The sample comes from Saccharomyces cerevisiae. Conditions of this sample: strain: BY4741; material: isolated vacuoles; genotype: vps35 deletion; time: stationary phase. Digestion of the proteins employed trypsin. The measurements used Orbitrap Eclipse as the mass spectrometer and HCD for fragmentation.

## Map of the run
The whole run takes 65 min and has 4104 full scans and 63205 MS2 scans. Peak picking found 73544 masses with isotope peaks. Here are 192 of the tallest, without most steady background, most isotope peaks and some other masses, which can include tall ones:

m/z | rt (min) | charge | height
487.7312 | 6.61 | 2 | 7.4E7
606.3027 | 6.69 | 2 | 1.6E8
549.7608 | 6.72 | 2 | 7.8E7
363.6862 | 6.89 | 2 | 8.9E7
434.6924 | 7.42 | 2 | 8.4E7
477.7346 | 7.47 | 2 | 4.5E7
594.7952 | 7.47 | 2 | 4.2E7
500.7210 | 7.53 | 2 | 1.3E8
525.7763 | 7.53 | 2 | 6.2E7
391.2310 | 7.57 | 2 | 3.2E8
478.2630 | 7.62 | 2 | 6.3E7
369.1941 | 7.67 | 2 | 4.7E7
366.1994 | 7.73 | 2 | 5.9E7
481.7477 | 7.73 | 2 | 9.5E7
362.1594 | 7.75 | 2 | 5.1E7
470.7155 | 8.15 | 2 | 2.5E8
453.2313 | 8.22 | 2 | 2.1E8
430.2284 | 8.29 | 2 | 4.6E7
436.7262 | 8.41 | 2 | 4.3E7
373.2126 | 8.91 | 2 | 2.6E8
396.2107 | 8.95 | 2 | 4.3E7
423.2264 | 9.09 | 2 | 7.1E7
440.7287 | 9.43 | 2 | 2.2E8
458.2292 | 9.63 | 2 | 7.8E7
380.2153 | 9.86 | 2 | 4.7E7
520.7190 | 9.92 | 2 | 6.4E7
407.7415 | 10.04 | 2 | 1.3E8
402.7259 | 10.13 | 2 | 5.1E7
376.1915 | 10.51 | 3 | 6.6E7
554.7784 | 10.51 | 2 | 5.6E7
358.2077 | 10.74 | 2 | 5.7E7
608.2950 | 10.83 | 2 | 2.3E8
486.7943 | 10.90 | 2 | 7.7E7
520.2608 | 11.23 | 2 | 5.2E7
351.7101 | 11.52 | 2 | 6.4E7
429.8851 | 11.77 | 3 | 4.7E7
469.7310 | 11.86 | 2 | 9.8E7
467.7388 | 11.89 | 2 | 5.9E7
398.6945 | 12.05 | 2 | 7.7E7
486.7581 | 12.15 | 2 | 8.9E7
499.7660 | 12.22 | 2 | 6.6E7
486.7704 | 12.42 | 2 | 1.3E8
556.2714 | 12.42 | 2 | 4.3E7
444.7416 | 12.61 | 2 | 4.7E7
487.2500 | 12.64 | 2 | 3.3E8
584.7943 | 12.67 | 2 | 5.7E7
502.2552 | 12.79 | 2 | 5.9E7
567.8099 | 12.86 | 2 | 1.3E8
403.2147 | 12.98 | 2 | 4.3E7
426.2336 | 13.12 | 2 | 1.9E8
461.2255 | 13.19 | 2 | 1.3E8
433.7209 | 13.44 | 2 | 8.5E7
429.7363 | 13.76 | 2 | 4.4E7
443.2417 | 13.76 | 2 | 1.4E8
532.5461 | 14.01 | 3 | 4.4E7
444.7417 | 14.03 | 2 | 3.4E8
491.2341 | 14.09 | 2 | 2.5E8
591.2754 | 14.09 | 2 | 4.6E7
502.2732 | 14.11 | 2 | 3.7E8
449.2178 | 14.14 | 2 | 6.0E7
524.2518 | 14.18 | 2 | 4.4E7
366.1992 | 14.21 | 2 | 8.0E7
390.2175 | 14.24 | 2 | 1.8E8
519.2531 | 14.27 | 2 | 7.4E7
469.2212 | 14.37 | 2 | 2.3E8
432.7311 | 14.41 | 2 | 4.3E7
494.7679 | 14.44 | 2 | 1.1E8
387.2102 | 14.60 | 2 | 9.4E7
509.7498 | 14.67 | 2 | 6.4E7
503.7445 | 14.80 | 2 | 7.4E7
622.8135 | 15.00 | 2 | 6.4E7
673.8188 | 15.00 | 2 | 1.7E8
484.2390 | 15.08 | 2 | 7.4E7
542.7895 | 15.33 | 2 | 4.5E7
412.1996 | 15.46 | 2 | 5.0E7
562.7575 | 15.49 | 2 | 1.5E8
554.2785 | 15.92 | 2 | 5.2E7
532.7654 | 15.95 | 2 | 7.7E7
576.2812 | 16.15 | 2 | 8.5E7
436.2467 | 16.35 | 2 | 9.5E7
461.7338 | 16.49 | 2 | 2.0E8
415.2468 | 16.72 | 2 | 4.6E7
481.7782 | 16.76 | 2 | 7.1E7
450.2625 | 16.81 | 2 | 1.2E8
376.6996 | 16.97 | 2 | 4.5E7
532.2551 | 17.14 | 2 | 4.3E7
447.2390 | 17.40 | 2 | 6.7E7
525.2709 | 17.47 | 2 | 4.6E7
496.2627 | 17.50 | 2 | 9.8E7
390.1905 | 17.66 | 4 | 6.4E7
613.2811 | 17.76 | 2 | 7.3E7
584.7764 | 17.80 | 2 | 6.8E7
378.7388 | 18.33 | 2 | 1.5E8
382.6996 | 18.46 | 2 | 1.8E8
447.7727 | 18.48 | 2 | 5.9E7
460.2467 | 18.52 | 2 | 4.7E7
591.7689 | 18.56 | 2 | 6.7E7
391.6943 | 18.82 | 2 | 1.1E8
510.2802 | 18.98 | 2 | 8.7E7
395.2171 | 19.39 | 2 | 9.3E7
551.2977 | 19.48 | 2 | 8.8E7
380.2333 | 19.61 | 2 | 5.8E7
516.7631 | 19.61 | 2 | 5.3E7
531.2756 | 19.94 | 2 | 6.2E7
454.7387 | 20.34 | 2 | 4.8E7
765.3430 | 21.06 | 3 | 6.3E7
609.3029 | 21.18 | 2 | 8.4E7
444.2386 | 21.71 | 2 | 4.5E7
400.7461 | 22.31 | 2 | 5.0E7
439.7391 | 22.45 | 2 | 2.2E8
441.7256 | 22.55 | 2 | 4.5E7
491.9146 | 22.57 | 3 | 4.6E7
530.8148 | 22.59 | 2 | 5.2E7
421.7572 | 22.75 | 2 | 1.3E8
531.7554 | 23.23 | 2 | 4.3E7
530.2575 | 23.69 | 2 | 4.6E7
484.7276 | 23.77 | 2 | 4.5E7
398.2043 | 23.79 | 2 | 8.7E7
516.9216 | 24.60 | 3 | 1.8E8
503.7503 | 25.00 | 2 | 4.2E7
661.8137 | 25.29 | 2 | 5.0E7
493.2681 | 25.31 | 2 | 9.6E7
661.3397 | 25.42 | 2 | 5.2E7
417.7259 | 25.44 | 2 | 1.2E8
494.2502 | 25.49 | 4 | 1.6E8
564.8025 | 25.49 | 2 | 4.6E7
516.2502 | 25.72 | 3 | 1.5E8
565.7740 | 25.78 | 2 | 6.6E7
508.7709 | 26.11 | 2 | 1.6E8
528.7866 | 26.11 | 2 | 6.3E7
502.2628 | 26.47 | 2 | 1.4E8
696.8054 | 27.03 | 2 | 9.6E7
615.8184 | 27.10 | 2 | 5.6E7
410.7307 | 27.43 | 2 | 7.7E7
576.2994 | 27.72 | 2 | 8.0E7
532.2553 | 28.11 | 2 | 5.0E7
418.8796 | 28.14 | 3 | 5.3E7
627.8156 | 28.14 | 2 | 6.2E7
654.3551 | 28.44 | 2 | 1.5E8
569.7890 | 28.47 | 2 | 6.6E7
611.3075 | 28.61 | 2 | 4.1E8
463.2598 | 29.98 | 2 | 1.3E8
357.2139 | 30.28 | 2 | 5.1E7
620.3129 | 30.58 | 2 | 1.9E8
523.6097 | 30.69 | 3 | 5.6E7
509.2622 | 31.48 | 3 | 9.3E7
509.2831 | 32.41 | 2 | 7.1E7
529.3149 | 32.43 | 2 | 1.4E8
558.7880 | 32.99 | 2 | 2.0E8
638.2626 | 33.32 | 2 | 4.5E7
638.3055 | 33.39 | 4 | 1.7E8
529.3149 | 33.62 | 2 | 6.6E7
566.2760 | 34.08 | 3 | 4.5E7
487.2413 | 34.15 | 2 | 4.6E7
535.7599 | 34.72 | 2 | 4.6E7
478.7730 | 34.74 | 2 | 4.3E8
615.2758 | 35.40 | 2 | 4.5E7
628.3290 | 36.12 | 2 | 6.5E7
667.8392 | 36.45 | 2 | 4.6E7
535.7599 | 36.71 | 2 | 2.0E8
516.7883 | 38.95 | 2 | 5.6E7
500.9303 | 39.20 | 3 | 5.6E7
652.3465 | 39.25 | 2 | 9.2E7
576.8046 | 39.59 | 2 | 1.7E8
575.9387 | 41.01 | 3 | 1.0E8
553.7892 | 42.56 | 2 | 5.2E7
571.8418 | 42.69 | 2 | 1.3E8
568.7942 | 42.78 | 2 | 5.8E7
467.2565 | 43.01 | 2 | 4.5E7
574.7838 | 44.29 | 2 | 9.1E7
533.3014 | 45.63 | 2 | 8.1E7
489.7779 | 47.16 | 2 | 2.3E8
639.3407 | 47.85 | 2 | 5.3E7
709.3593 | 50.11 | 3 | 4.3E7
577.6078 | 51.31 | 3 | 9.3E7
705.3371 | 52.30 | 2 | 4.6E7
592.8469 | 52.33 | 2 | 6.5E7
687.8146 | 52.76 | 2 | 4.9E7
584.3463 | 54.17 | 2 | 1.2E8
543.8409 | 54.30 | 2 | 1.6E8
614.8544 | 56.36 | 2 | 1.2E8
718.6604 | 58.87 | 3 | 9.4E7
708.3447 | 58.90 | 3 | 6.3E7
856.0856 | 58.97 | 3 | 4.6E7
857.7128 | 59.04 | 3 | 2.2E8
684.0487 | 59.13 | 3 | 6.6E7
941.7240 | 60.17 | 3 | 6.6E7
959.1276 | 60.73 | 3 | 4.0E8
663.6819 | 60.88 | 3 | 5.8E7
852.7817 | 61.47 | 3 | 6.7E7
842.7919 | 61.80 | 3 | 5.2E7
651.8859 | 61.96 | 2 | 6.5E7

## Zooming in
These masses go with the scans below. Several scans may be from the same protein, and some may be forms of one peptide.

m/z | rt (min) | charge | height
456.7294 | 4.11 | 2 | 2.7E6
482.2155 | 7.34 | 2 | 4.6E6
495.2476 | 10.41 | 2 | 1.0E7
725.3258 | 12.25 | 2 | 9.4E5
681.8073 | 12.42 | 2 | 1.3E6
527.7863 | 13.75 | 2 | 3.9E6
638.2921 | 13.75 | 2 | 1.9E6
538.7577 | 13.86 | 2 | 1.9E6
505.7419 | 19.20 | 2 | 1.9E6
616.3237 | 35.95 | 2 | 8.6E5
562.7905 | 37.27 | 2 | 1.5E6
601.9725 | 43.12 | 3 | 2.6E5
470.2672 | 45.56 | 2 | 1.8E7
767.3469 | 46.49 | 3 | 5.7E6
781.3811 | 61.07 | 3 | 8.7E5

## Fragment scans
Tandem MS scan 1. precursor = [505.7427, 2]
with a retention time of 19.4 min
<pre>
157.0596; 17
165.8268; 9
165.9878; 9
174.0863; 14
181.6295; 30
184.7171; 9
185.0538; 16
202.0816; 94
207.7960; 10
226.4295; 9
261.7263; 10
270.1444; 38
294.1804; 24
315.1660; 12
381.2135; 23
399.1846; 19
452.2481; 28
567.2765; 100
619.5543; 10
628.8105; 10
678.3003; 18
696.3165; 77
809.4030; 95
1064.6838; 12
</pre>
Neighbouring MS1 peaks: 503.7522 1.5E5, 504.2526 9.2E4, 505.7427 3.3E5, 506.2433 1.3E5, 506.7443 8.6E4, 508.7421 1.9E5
Interpreted peaks:
* 294.18 = y2
* 381.21 = y3
* 452.25 = y4
* 567.28 = y5
* 696.32 = y6
* 809.40 = y7
* 202.08 = b2
* 315.17 = b3
* 185.05 = b2-NH3
* 174.09 = a2
Sequence: SNLEDASFK
Probability correct: 0.99
From: Vacuolar transporter chaperone 3 complex subunit 3 (VTC3, Q02725)

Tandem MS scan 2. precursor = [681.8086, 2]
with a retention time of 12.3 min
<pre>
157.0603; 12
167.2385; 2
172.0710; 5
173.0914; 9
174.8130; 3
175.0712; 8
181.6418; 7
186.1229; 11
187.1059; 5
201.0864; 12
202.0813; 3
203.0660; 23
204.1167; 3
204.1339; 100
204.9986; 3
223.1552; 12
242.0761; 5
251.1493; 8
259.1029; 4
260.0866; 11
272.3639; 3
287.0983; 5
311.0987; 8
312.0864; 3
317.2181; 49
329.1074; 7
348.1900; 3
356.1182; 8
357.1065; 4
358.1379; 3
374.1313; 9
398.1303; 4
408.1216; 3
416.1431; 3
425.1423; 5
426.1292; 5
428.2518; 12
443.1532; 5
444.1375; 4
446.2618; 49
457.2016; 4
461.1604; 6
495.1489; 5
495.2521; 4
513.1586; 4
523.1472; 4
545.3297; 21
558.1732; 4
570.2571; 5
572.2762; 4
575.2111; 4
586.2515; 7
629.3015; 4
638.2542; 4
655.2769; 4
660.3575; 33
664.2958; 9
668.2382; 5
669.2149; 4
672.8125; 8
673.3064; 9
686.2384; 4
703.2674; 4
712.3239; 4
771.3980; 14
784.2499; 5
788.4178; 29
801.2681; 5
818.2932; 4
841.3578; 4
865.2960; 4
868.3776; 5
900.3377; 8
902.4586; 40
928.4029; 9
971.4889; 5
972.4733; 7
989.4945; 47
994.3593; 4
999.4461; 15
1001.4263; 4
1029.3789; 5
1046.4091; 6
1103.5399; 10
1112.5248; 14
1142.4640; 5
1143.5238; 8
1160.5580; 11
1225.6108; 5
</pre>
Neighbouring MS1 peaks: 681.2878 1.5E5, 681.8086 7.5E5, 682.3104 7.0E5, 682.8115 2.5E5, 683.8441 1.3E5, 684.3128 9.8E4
Interpreted peaks:
* 204.13 = y2
* 317.22 = y3
* 446.26 = y4
* 545.33 = y5
* 660.36 = y6
* 788.42 = y7
* 902.46 = y8
* 989.49 = y9
* 495.25 = y9^2
* 1103.54 = y10
* 1160.56 = y11
* 203.07 = b2
* 260.09 = b3
* 374.13 = b4
* 461.16 = b5
* 575.21 = b6
* 703.27 = b7
* 818.29 = b8
* 1046.41 = b10
* 186.12 = y2-H2O
* 187.11 = y2-NH3
* 428.25 = y4-H2O
* 771.40 = y7-NH3
* 971.49 = y9-H2O
* 972.47 = y9-NH3
* 1143.52 = y11-NH3
* 572.28 = y11-NH3^2
* 629.30 = y12-H2O^2
* 242.08 = b3-H2O
* 356.12 = b4-H2O
* 357.11 = b4-NH3
* 443.15 = b5-H2O
* 444.14 = b5-NH3
* 558.17 = b6-NH3
* 686.24 = b7-NH3
* 801.27 = b8-NH3
* 900.34 = b9-NH3
* 1029.38 = b10-NH3
* 1142.46 = b11-NH3
* 175.07 = a2
* 672.81 = parent-H2O^2
* 673.31 = parent-NH3^2
* 172.07 = int(GN)
* 202.08 = int(NS)
* 259.10 = int(GNS)
* 287.10 = int(DGN)
* 358.14 = int(NQD)
* 457.20 = int(NQDV)
Sequence: SDGNSNQDVEIGK
Probability correct: 0.99
From: Vacuolar transporter chaperone 3 complex subunit 3 (VTC3, Q02725)

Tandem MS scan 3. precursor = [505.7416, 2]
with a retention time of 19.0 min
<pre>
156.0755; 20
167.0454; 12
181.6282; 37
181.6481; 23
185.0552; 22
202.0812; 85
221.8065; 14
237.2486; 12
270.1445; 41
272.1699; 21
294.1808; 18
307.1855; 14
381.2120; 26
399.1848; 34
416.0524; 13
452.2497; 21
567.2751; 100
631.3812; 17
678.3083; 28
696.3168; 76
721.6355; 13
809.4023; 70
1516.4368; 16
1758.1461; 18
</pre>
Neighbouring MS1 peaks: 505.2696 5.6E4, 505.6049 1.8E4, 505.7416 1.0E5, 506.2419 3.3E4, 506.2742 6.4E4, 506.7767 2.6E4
The same precursor as scan 1 and at about the same time. Recurring here: that scan's b2, y2, y3, y4, y5, y6 and y7.
Interpreted peaks:
* 294.18 = y2
* 381.21 = y3
* 452.25 = y4
* 567.28 = y5
* 696.32 = y6
* 809.40 = y7
* 202.08 = b2
* 678.31 = y6-H2O
* 185.06 = b2-NH3
Sequence: SNLEDASFK
Probability correct: 0.99
From: Vacuolar transporter chaperone 3 complex subunit 3 (VTC3, Q02725)

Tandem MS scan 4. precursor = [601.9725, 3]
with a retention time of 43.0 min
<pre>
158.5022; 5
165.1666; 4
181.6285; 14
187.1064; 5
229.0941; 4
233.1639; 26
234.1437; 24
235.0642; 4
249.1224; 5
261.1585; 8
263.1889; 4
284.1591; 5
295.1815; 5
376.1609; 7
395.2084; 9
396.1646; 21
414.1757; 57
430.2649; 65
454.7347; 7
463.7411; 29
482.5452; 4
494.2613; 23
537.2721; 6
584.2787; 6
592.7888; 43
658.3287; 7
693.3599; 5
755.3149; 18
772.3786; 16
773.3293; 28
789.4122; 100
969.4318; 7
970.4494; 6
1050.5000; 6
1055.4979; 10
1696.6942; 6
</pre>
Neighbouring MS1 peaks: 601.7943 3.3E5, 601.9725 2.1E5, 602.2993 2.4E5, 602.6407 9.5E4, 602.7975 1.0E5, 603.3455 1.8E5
Interpreted peaks:
* 494.26 = y4
* 454.73 = y7^2
* 1055.50 = y8
* 658.33 = y10^2
* 772.38 = y12^2
* 261.16 = b2
* 233.16 = a2
Sequence: FINNFIFK(cam)NDPSYK
Probability correct: 0.35
Competing matches: something unlisted (0.65)
From: Vacuolar transporter chaperone 3 complex subunit 3 (VTC3, Q02725), if the peptide is right

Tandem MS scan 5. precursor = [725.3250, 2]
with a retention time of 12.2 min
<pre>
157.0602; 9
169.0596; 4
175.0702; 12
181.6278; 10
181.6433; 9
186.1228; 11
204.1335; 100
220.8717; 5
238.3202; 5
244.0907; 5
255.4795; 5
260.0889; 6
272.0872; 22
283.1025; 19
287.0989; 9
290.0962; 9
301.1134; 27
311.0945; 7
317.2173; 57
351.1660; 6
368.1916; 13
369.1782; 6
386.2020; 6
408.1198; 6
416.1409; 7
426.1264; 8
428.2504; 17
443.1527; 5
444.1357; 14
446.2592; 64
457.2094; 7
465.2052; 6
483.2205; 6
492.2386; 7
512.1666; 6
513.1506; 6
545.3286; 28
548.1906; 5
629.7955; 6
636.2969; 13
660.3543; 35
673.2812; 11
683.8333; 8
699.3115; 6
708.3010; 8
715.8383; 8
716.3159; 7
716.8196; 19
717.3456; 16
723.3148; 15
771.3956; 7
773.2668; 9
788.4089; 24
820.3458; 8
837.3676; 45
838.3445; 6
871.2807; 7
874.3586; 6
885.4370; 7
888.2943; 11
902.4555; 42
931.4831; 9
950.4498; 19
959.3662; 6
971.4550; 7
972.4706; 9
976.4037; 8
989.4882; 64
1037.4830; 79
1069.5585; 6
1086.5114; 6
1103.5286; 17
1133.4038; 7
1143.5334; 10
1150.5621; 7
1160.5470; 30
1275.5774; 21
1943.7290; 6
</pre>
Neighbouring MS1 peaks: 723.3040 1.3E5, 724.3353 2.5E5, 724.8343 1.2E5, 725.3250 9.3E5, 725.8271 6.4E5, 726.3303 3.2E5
Against scan 2, the neutral mass is about 87.03 Da heavier. Recurring here: that scan's y4, y5, y6, y7, y8, y9, y10 and y11. Moved by the same mass: that scan's b2 to 290.10 (b3 here), b5 to 548.19 (b6 here).
Interpreted peaks:
* 204.13 = y2
* 317.22 = y3
* 446.26 = y4
* 545.33 = y5
* 660.35 = y6
* 788.41 = y7
* 902.46 = y8
* 989.49 = y9
* 1103.53 = y10
* 1160.55 = y11
* 1275.58 = y12
* 175.07 = b2
* 290.10 = b3
* 548.19 = b6
* 186.12 = y2-H2O
* 428.25 = y4-H2O
* 885.44 = y8-NH3
* 972.47 = y9-NH3
* 1086.51 = y10-NH3
* 1143.53 = y11-NH3
* 157.06 = b2-H2O
* 272.09 = b3-H2O
* 443.15 = b5-H2O
* 444.14 = b5-NH3
* 773.27 = b8-NH3
* 888.29 = b9-NH3
* 716.32 = parent-H2O^2
* 244.09 = int(QD)
* 260.09 = int(SDG)
* 287.10 = int(DGN)
Sequence: SSDGNSNQDVEIGK
Probability correct: 0.99
From: Vacuolar transporter chaperone 3 complex subunit 3 (VTC3, Q02725)

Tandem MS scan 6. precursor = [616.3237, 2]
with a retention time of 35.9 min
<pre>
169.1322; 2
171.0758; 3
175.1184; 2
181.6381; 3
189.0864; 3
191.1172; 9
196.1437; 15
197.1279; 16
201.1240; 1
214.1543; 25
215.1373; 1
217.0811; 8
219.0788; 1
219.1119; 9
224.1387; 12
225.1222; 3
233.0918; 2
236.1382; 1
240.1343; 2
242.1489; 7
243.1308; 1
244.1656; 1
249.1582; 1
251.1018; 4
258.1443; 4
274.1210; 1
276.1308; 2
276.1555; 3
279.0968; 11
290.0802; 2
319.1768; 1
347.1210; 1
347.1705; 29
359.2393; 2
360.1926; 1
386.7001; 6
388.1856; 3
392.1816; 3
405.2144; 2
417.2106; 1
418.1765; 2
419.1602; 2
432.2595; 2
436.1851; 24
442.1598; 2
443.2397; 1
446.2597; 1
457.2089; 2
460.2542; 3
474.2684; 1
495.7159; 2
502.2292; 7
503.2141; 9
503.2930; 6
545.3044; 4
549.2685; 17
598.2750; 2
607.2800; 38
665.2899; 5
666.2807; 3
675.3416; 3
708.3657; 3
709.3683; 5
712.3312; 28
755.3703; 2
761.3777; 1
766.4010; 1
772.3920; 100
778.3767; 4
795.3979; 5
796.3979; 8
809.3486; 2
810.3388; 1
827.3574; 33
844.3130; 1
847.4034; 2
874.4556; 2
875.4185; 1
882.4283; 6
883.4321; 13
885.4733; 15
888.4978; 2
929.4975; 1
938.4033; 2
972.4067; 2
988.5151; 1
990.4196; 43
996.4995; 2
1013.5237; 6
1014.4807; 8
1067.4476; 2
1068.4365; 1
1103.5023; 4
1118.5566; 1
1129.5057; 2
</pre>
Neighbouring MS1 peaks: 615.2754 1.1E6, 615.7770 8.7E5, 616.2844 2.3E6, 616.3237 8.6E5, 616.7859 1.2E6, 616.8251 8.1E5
Interpreted peaks:
* 175.12 = y1
* 503.29 = y4
* 675.34 = y6
* 772.39 = y7
* 386.70 = y7^2
* 885.47 = y8
* 443.24 = y8^2
* 219.11 = b2
* 347.17 = b3
* 460.25 = b4
* 755.37 = y7-NH3
* 996.50 = y9-NH3
* 712.33 = b7-NH3
* 191.12 = a2
* 319.18 = a3
* 432.26 = a4
Sequence: AFQIPGDQSIR
Probability correct: 0.99
From: Vacuolar transporter chaperone 3 complex subunit 3 (VTC3, Q02725)

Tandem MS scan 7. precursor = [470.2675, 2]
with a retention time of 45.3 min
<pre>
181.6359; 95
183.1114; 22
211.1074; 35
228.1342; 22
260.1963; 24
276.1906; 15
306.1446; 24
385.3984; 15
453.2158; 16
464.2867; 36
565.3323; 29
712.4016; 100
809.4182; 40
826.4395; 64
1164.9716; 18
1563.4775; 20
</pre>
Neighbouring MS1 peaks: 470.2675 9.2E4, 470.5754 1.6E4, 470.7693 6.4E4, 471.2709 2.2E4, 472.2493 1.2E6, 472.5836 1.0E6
Interpreted peaks:
* 260.20 = y2
* 464.29 = y4
* 565.33 = y5
* 712.40 = y6
* 826.44 = y7
* 228.13 = b2
* 809.42 = y7-NH3
* 211.11 = b2-NH3
* 306.14 = int(FTG)
* 453.22 = int(FTGF)
Sequence: LNFTGFIK
Probability correct: 0.99
From: Vacuolar transporter chaperone 3 complex subunit 3 (VTC3, Q02725)

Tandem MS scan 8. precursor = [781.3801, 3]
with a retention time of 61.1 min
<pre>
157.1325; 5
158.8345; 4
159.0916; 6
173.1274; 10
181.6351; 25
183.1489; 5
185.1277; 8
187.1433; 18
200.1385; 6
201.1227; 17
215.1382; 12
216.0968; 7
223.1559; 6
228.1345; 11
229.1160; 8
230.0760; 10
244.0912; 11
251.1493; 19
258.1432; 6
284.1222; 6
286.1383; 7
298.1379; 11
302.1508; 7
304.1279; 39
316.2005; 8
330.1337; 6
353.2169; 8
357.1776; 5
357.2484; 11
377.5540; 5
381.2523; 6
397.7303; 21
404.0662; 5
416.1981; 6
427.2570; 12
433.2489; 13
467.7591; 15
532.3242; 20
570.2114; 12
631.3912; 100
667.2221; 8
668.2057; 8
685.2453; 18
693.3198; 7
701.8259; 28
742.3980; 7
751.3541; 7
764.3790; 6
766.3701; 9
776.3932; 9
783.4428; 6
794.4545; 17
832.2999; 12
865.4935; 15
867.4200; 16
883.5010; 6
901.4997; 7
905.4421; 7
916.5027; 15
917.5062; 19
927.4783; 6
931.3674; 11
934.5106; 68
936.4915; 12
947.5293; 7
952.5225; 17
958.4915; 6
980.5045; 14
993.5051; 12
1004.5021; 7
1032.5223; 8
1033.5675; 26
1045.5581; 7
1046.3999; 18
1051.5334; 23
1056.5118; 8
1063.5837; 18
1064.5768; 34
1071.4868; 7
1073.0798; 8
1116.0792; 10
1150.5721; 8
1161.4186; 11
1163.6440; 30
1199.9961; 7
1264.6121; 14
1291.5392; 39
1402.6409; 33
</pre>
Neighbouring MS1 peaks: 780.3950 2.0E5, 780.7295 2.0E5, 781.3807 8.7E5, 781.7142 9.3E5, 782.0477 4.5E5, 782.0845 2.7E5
Interpreted peaks:
* 1291.54 = y11
* 251.15 = b2
* 532.32 = b5
* 631.39 = b6
* 316.20 = b6^2
* 794.45 = b7
* 397.73 = b7^2
* 865.49 = b8
* 433.25 = b8^2
* 952.52 = b9
* 228.13 = y2-H2O
* 229.12 = y2-NH3
* 934.51 = b9-H2O
* 467.76 = b9-H2O^2
* 223.16 = a2
* 258.14 = int(ASV)
* 570.21 = int(PNEND)
* 685.25 = int(PNENDD)
Sequence: HLPALVYASVPNENDDFVDNL
Probability correct: 0.90
From: Vacuolar transporter chaperone 3 complex subunit 3 (VTC3, Q02725)

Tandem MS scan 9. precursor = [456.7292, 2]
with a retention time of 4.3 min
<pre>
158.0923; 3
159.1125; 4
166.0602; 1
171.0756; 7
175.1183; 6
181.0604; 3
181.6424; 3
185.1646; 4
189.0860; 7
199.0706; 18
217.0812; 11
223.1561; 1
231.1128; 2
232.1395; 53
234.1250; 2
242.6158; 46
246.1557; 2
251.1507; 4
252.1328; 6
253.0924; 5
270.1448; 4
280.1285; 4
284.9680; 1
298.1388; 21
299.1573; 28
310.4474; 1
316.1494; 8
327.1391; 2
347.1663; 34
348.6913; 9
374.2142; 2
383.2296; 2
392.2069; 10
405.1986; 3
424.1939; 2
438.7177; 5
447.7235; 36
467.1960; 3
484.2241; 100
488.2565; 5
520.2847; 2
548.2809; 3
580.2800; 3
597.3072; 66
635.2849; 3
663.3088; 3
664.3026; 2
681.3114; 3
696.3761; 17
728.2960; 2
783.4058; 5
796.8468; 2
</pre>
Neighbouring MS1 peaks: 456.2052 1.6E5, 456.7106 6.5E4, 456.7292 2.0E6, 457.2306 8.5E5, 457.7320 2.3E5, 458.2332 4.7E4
Interpreted peaks:
* 175.12 = y1
* 232.14 = y2
* 347.17 = y3
* 484.22 = y4
* 242.62 = y4^2
* 597.31 = y5
* 299.16 = y5^2
* 696.38 = y6
* 348.69 = y6^2
* 783.41 = y7
* 392.21 = y7^2
* 217.08 = b2
* 316.15 = b3
* 681.31 = b6
* 158.09 = y1-NH3
* 467.20 = y4-NH3
* 580.28 = y5-NH3
* 199.07 = b2-H2O
* 298.14 = b3-H2O
* 548.28 = b5-H2O
* 663.31 = b6-H2O
* 189.09 = a2
* 447.72 = parent-H2O^2
* 223.16 = int(IH-CO)
* 251.15 = int(IH)
* 253.09 = int(HD)
Sequence: ESVIHDGR
Probability correct: 0.99
From: Vacuolar transporter chaperone 3 complex subunit 3 (VTC3, Q02725)

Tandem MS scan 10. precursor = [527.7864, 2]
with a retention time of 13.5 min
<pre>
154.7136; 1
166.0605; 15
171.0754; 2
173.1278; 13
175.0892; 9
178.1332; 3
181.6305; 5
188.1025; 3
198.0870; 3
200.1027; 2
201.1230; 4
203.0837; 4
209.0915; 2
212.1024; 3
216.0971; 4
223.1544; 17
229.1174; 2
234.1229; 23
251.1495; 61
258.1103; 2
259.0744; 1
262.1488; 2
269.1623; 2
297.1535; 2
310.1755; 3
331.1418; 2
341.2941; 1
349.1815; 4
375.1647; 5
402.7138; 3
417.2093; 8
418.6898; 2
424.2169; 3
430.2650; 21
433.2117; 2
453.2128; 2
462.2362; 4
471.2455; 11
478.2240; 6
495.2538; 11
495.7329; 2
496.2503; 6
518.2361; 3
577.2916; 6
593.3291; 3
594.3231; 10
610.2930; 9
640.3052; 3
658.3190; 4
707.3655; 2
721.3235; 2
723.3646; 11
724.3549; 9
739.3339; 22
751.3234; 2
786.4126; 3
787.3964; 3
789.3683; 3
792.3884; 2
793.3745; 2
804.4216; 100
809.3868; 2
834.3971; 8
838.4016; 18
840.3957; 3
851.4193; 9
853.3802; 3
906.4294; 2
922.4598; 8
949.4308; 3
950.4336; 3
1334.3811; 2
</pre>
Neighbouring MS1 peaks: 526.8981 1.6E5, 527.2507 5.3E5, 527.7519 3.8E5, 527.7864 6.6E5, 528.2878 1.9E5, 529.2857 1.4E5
Interpreted peaks:
* 430.27 = y4
* 593.33 = y5
* 707.37 = y6
* 804.42 = y7
* 402.71 = y7^2
* 471.25 = y8^2
* 251.15 = b2
* 809.39 = b7
* 786.41 = y7-H2O
* 787.40 = y7-NH3
* 462.24 = y8-H2O^2
* 223.15 = a2
* 212.10 = int(PN)
* 375.16 = int(PNY)
* 658.32 = int(PNYPSV)
Sequence: LHPNYPSVK
Probability correct: 0.99
From: Vacuolar transporter chaperone 3 complex subunit 3 (VTC3, Q02725)
Likely interfering peptide: NTVENFSSR (2+, m/z 527.25): b2 216.10, y2 262.15, y3 349.18, y4 496.25, y5 610.29, y6 739.33, y7 838.40

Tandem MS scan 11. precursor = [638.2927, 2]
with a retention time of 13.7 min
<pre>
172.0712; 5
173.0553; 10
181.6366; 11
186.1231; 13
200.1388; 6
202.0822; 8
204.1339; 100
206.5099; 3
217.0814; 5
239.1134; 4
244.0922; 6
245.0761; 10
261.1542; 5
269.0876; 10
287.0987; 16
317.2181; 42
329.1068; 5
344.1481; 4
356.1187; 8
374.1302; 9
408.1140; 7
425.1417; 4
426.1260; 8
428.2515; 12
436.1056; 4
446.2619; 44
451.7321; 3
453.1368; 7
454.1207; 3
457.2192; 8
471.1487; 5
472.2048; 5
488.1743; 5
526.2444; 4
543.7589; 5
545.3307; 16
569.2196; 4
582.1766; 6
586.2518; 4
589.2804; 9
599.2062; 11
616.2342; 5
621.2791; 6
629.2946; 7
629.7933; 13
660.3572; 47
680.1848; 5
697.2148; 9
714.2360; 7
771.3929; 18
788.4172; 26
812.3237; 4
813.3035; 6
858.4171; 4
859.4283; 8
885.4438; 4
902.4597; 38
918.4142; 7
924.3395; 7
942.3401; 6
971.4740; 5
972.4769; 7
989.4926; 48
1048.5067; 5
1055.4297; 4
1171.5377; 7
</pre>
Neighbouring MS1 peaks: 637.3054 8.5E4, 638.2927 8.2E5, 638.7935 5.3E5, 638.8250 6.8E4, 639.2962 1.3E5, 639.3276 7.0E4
Relative to scan 2, the neutral mass is about 87.03 Da lighter. Shared peaks include that scan's y2, y3, y4, y5, y6, y7, y8 and y9. Moved by the same mass: that scan's b3 to 173.06 (b2 here), b4 to 287.10 (b3 here), b5 to 374.13 (b4 here), b6 to 488.17 (b5 here), b7 to 616.23 (b6 here).
Interpreted peaks:
* 204.13 = y2
* 317.22 = y3
* 446.26 = y4
* 545.33 = y5
* 660.36 = y6
* 788.42 = y7
* 902.46 = y8
* 451.73 = y8^2
* 989.49 = y9
* 173.06 = b2
* 287.10 = b3
* 374.13 = b4
* 488.17 = b5
* 616.23 = b6
* 186.12 = y2-H2O
* 428.25 = y4-H2O
* 771.39 = y7-NH3
* 971.47 = y9-H2O
* 543.76 = y10-NH3^2
* 269.09 = b3-H2O
* 356.12 = b4-H2O
* 471.15 = b5-NH3
* 599.21 = b6-NH3
* 714.24 = b7-NH3
* 812.32 = b8-H2O
* 813.30 = b8-NH3
* 942.34 = b9-NH3
* 1055.43 = b10-NH3
* 629.29 = parent-H2O^2
* 172.07 = int(GN)
* 202.08 = int(NS)
* 244.09 = int(QD)
* 344.15 = int(DVE)
* 472.20 = int(QDVE)
Sequence: DGNSNQDVEIGK
Probability correct: 0.99
From: Vacuolar transporter chaperone 3 complex subunit 3 (VTC3, Q02725)

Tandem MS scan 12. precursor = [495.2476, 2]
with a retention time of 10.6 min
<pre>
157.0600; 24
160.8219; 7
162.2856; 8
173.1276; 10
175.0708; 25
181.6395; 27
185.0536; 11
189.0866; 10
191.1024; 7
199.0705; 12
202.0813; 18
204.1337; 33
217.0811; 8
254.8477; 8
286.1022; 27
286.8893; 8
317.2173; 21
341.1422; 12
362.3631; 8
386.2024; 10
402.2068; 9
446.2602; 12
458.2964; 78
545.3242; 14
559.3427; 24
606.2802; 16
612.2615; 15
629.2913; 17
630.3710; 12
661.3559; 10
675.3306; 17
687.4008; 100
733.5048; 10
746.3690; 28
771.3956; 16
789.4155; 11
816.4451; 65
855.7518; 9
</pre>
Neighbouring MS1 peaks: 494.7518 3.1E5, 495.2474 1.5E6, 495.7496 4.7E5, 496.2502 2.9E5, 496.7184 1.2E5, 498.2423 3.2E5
Relative to scan 11, this peptide measures about 286.09 Da lighter. Recurring here: that scan's y2, y3, y4 and y5. Moved by the same mass: scan 11's b5 to 202.08 (b2 here).
Interpreted peaks:
* 204.13 = y2
* 317.22 = y3
* 446.26 = y4
* 545.32 = y5
* 202.08 = b2
* 185.05 = b2-NH3
Sequence: SNQDVEIGK
Probability correct: 0.99
From: Vacuolar transporter chaperone 3 complex subunit 3 (VTC3, Q02725)

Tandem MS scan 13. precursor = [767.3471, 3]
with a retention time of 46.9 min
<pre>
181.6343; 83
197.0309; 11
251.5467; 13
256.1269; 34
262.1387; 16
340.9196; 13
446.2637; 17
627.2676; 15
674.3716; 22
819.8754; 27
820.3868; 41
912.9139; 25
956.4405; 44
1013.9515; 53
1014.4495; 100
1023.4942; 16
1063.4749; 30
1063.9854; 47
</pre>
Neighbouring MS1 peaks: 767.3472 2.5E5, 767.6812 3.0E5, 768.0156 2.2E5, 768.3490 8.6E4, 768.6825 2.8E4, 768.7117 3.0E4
Interpreted peaks:
* 262.14 = y2
* 446.26 = y4
* 674.37 = y6
* 1023.49 = y9
* 819.88 = y14^2
* 912.91 = y15^2
* 956.44 = y16^2
* 1013.95 = y17^2
* 1063.47 = y18^2
* 256.13 = b3-H2O
* 1014.45 = y17^2 isotope
* 1063.99 = y18^2 isotope
Sequence: SSVDSWSERNESDFVEALDK
Probability correct: 0.90
From: Vacuolar transporter chaperone 3 complex subunit 3 (VTC3, Q02725)

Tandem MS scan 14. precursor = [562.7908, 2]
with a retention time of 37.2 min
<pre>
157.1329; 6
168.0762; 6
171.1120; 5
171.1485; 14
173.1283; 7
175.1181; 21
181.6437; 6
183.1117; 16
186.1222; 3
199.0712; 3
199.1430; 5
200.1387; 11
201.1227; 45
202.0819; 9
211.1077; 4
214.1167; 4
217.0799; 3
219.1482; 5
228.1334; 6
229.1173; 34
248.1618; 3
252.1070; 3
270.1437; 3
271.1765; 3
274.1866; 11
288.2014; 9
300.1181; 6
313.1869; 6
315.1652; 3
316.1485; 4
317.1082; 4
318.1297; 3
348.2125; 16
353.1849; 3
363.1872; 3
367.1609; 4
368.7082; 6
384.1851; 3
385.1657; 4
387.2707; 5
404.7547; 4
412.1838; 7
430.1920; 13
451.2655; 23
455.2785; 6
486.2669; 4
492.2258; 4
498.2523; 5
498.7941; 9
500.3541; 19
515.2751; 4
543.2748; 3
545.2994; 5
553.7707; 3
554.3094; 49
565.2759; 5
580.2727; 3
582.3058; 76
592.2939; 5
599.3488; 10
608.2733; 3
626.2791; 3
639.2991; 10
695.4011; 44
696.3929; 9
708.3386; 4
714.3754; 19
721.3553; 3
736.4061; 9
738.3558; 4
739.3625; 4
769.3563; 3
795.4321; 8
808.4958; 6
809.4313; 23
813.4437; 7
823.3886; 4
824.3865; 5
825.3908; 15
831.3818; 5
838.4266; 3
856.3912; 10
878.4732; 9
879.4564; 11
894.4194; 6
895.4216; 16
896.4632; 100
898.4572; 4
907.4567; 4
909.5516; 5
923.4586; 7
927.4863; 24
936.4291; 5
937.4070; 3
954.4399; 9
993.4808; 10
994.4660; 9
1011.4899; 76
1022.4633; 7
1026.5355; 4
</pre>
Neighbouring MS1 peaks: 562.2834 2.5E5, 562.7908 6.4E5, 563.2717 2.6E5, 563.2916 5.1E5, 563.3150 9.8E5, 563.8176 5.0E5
Interpreted peaks:
* 175.12 = y1
* 288.20 = y2
* 451.27 = y3
* 582.31 = y4
* 809.43 = y6
* 896.46 = y7
* 1011.49 = y8
* 229.12 = b2
* 316.15 = b3
* 430.19 = b4
* 543.27 = b5
* 271.18 = y2-NH3
* 565.28 = y4-NH3
* 993.48 = y8-H2O
* 994.47 = y8-NH3
* 211.11 = b2-H2O
* 412.18 = b4-H2O
* 201.12 = a2
* 200.14 = int(NI-CO)
* 202.08 = int(SN)
* 228.13 = int(NI)
* 315.17 = int(SNI)
* 317.11 = int(DSN)
Sequence: IDSNIMYIR
Probability correct: 0.99
From: Vacuolar transporter chaperone 3 complex subunit 3 (VTC3, Q02725)

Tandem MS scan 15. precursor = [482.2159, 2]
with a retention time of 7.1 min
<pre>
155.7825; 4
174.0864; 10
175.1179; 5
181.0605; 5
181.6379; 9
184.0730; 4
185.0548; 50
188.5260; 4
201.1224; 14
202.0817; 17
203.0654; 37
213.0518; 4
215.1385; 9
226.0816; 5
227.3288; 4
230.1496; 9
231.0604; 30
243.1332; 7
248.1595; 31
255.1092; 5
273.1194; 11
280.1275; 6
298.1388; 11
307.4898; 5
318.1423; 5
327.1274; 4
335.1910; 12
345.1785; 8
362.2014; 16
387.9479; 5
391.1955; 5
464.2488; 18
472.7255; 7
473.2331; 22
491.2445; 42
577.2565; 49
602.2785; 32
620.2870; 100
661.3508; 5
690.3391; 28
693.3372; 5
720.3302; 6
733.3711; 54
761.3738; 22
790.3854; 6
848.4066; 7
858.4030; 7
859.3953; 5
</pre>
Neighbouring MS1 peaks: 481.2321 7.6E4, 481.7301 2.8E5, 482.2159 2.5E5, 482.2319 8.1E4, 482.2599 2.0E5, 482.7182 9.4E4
Interpreted peaks:
* 248.16 = y2
* 362.20 = y3
* 491.24 = y4
* 620.29 = y5
* 733.37 = y6
* 231.06 = b2
* 230.15 = y2-H2O
* 345.18 = y3-NH3
* 473.23 = y4-H2O
* 602.28 = y5-H2O
* 213.05 = b2-H2O
* 203.07 = a2
* 215.14 = int(LE-CO)
* 243.13 = int(LE)
Sequence: DDLEENTK
Probability correct: 0.99
From: Vacuolar transporter chaperone 3 complex subunit 3 (VTC3, Q02725)

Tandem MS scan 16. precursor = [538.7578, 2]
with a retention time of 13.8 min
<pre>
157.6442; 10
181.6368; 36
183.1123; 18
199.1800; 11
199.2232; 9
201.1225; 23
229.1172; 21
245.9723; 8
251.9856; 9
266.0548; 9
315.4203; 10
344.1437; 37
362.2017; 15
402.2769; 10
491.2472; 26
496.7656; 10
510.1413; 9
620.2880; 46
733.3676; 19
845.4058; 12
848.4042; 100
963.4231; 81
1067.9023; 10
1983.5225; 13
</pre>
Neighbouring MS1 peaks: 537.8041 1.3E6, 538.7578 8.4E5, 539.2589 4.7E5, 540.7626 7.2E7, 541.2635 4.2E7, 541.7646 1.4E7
Compared with scan 15, the neutral mass is about 113.08 Da heavier. The peaks in common include that scan's y3, y4, y5 and y6. Moved by the same mass: scan 15's b2 to 344.14 (b3 here).
Interpreted peaks:
* 362.20 = y3
* 491.25 = y4
* 620.29 = y5
* 733.37 = y6
* 848.40 = y7
* 963.42 = y8
* 229.12 = b2
* 344.14 = b3
* 201.12 = a2
Sequence: LDDLEENTK
Probability correct: 0.99
From: Vacuolar transporter chaperone 3 complex subunit 3 (VTC3, Q02725)

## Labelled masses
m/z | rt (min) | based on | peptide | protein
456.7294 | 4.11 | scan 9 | ESVIHDGR | VTC3
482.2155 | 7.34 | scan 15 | DDLEENTK | VTC3
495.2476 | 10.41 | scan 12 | SNQDVEIGK | VTC3
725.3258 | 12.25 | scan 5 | SSDGNSNQDVEIGK | VTC3
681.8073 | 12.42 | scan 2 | SDGNSNQDVEIGK | VTC3
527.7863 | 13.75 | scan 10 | LHPNYPSVK | VTC3
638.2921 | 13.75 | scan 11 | DGNSNQDVEIGK | VTC3
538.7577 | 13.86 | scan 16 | LDDLEENTK | VTC3
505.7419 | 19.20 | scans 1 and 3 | SNLEDASFK | VTC3
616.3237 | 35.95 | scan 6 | AFQIPGDQSIR | VTC3
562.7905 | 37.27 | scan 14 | IDSNIMYIR | VTC3
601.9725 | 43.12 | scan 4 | FINNFIFK(cam)NDPSYK (only a guess) | VTC3, if the peptide is right
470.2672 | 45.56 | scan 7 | LNFTGFIK | VTC3
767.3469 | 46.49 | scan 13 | SSVDSWSERNESDFVEALDK | VTC3
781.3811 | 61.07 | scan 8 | HLPALVYASVPNENDDFVDNL | VTC3

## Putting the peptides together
- Scans 1, 2, 3, 5, 6, 7, 8, 9, 10, 11, 12, 13, 14, 15 and 16: 14 peptides of Vacuolar transporter chaperone 3 complex subunit 3 (VTC3, Q02725). These scans cover residues 31-58, 78-86, 119-126, 134-142, 198-206, 227-247, 269-282, 426-436 and 439-447 of its 835 residues. Scan 4 may belong here too.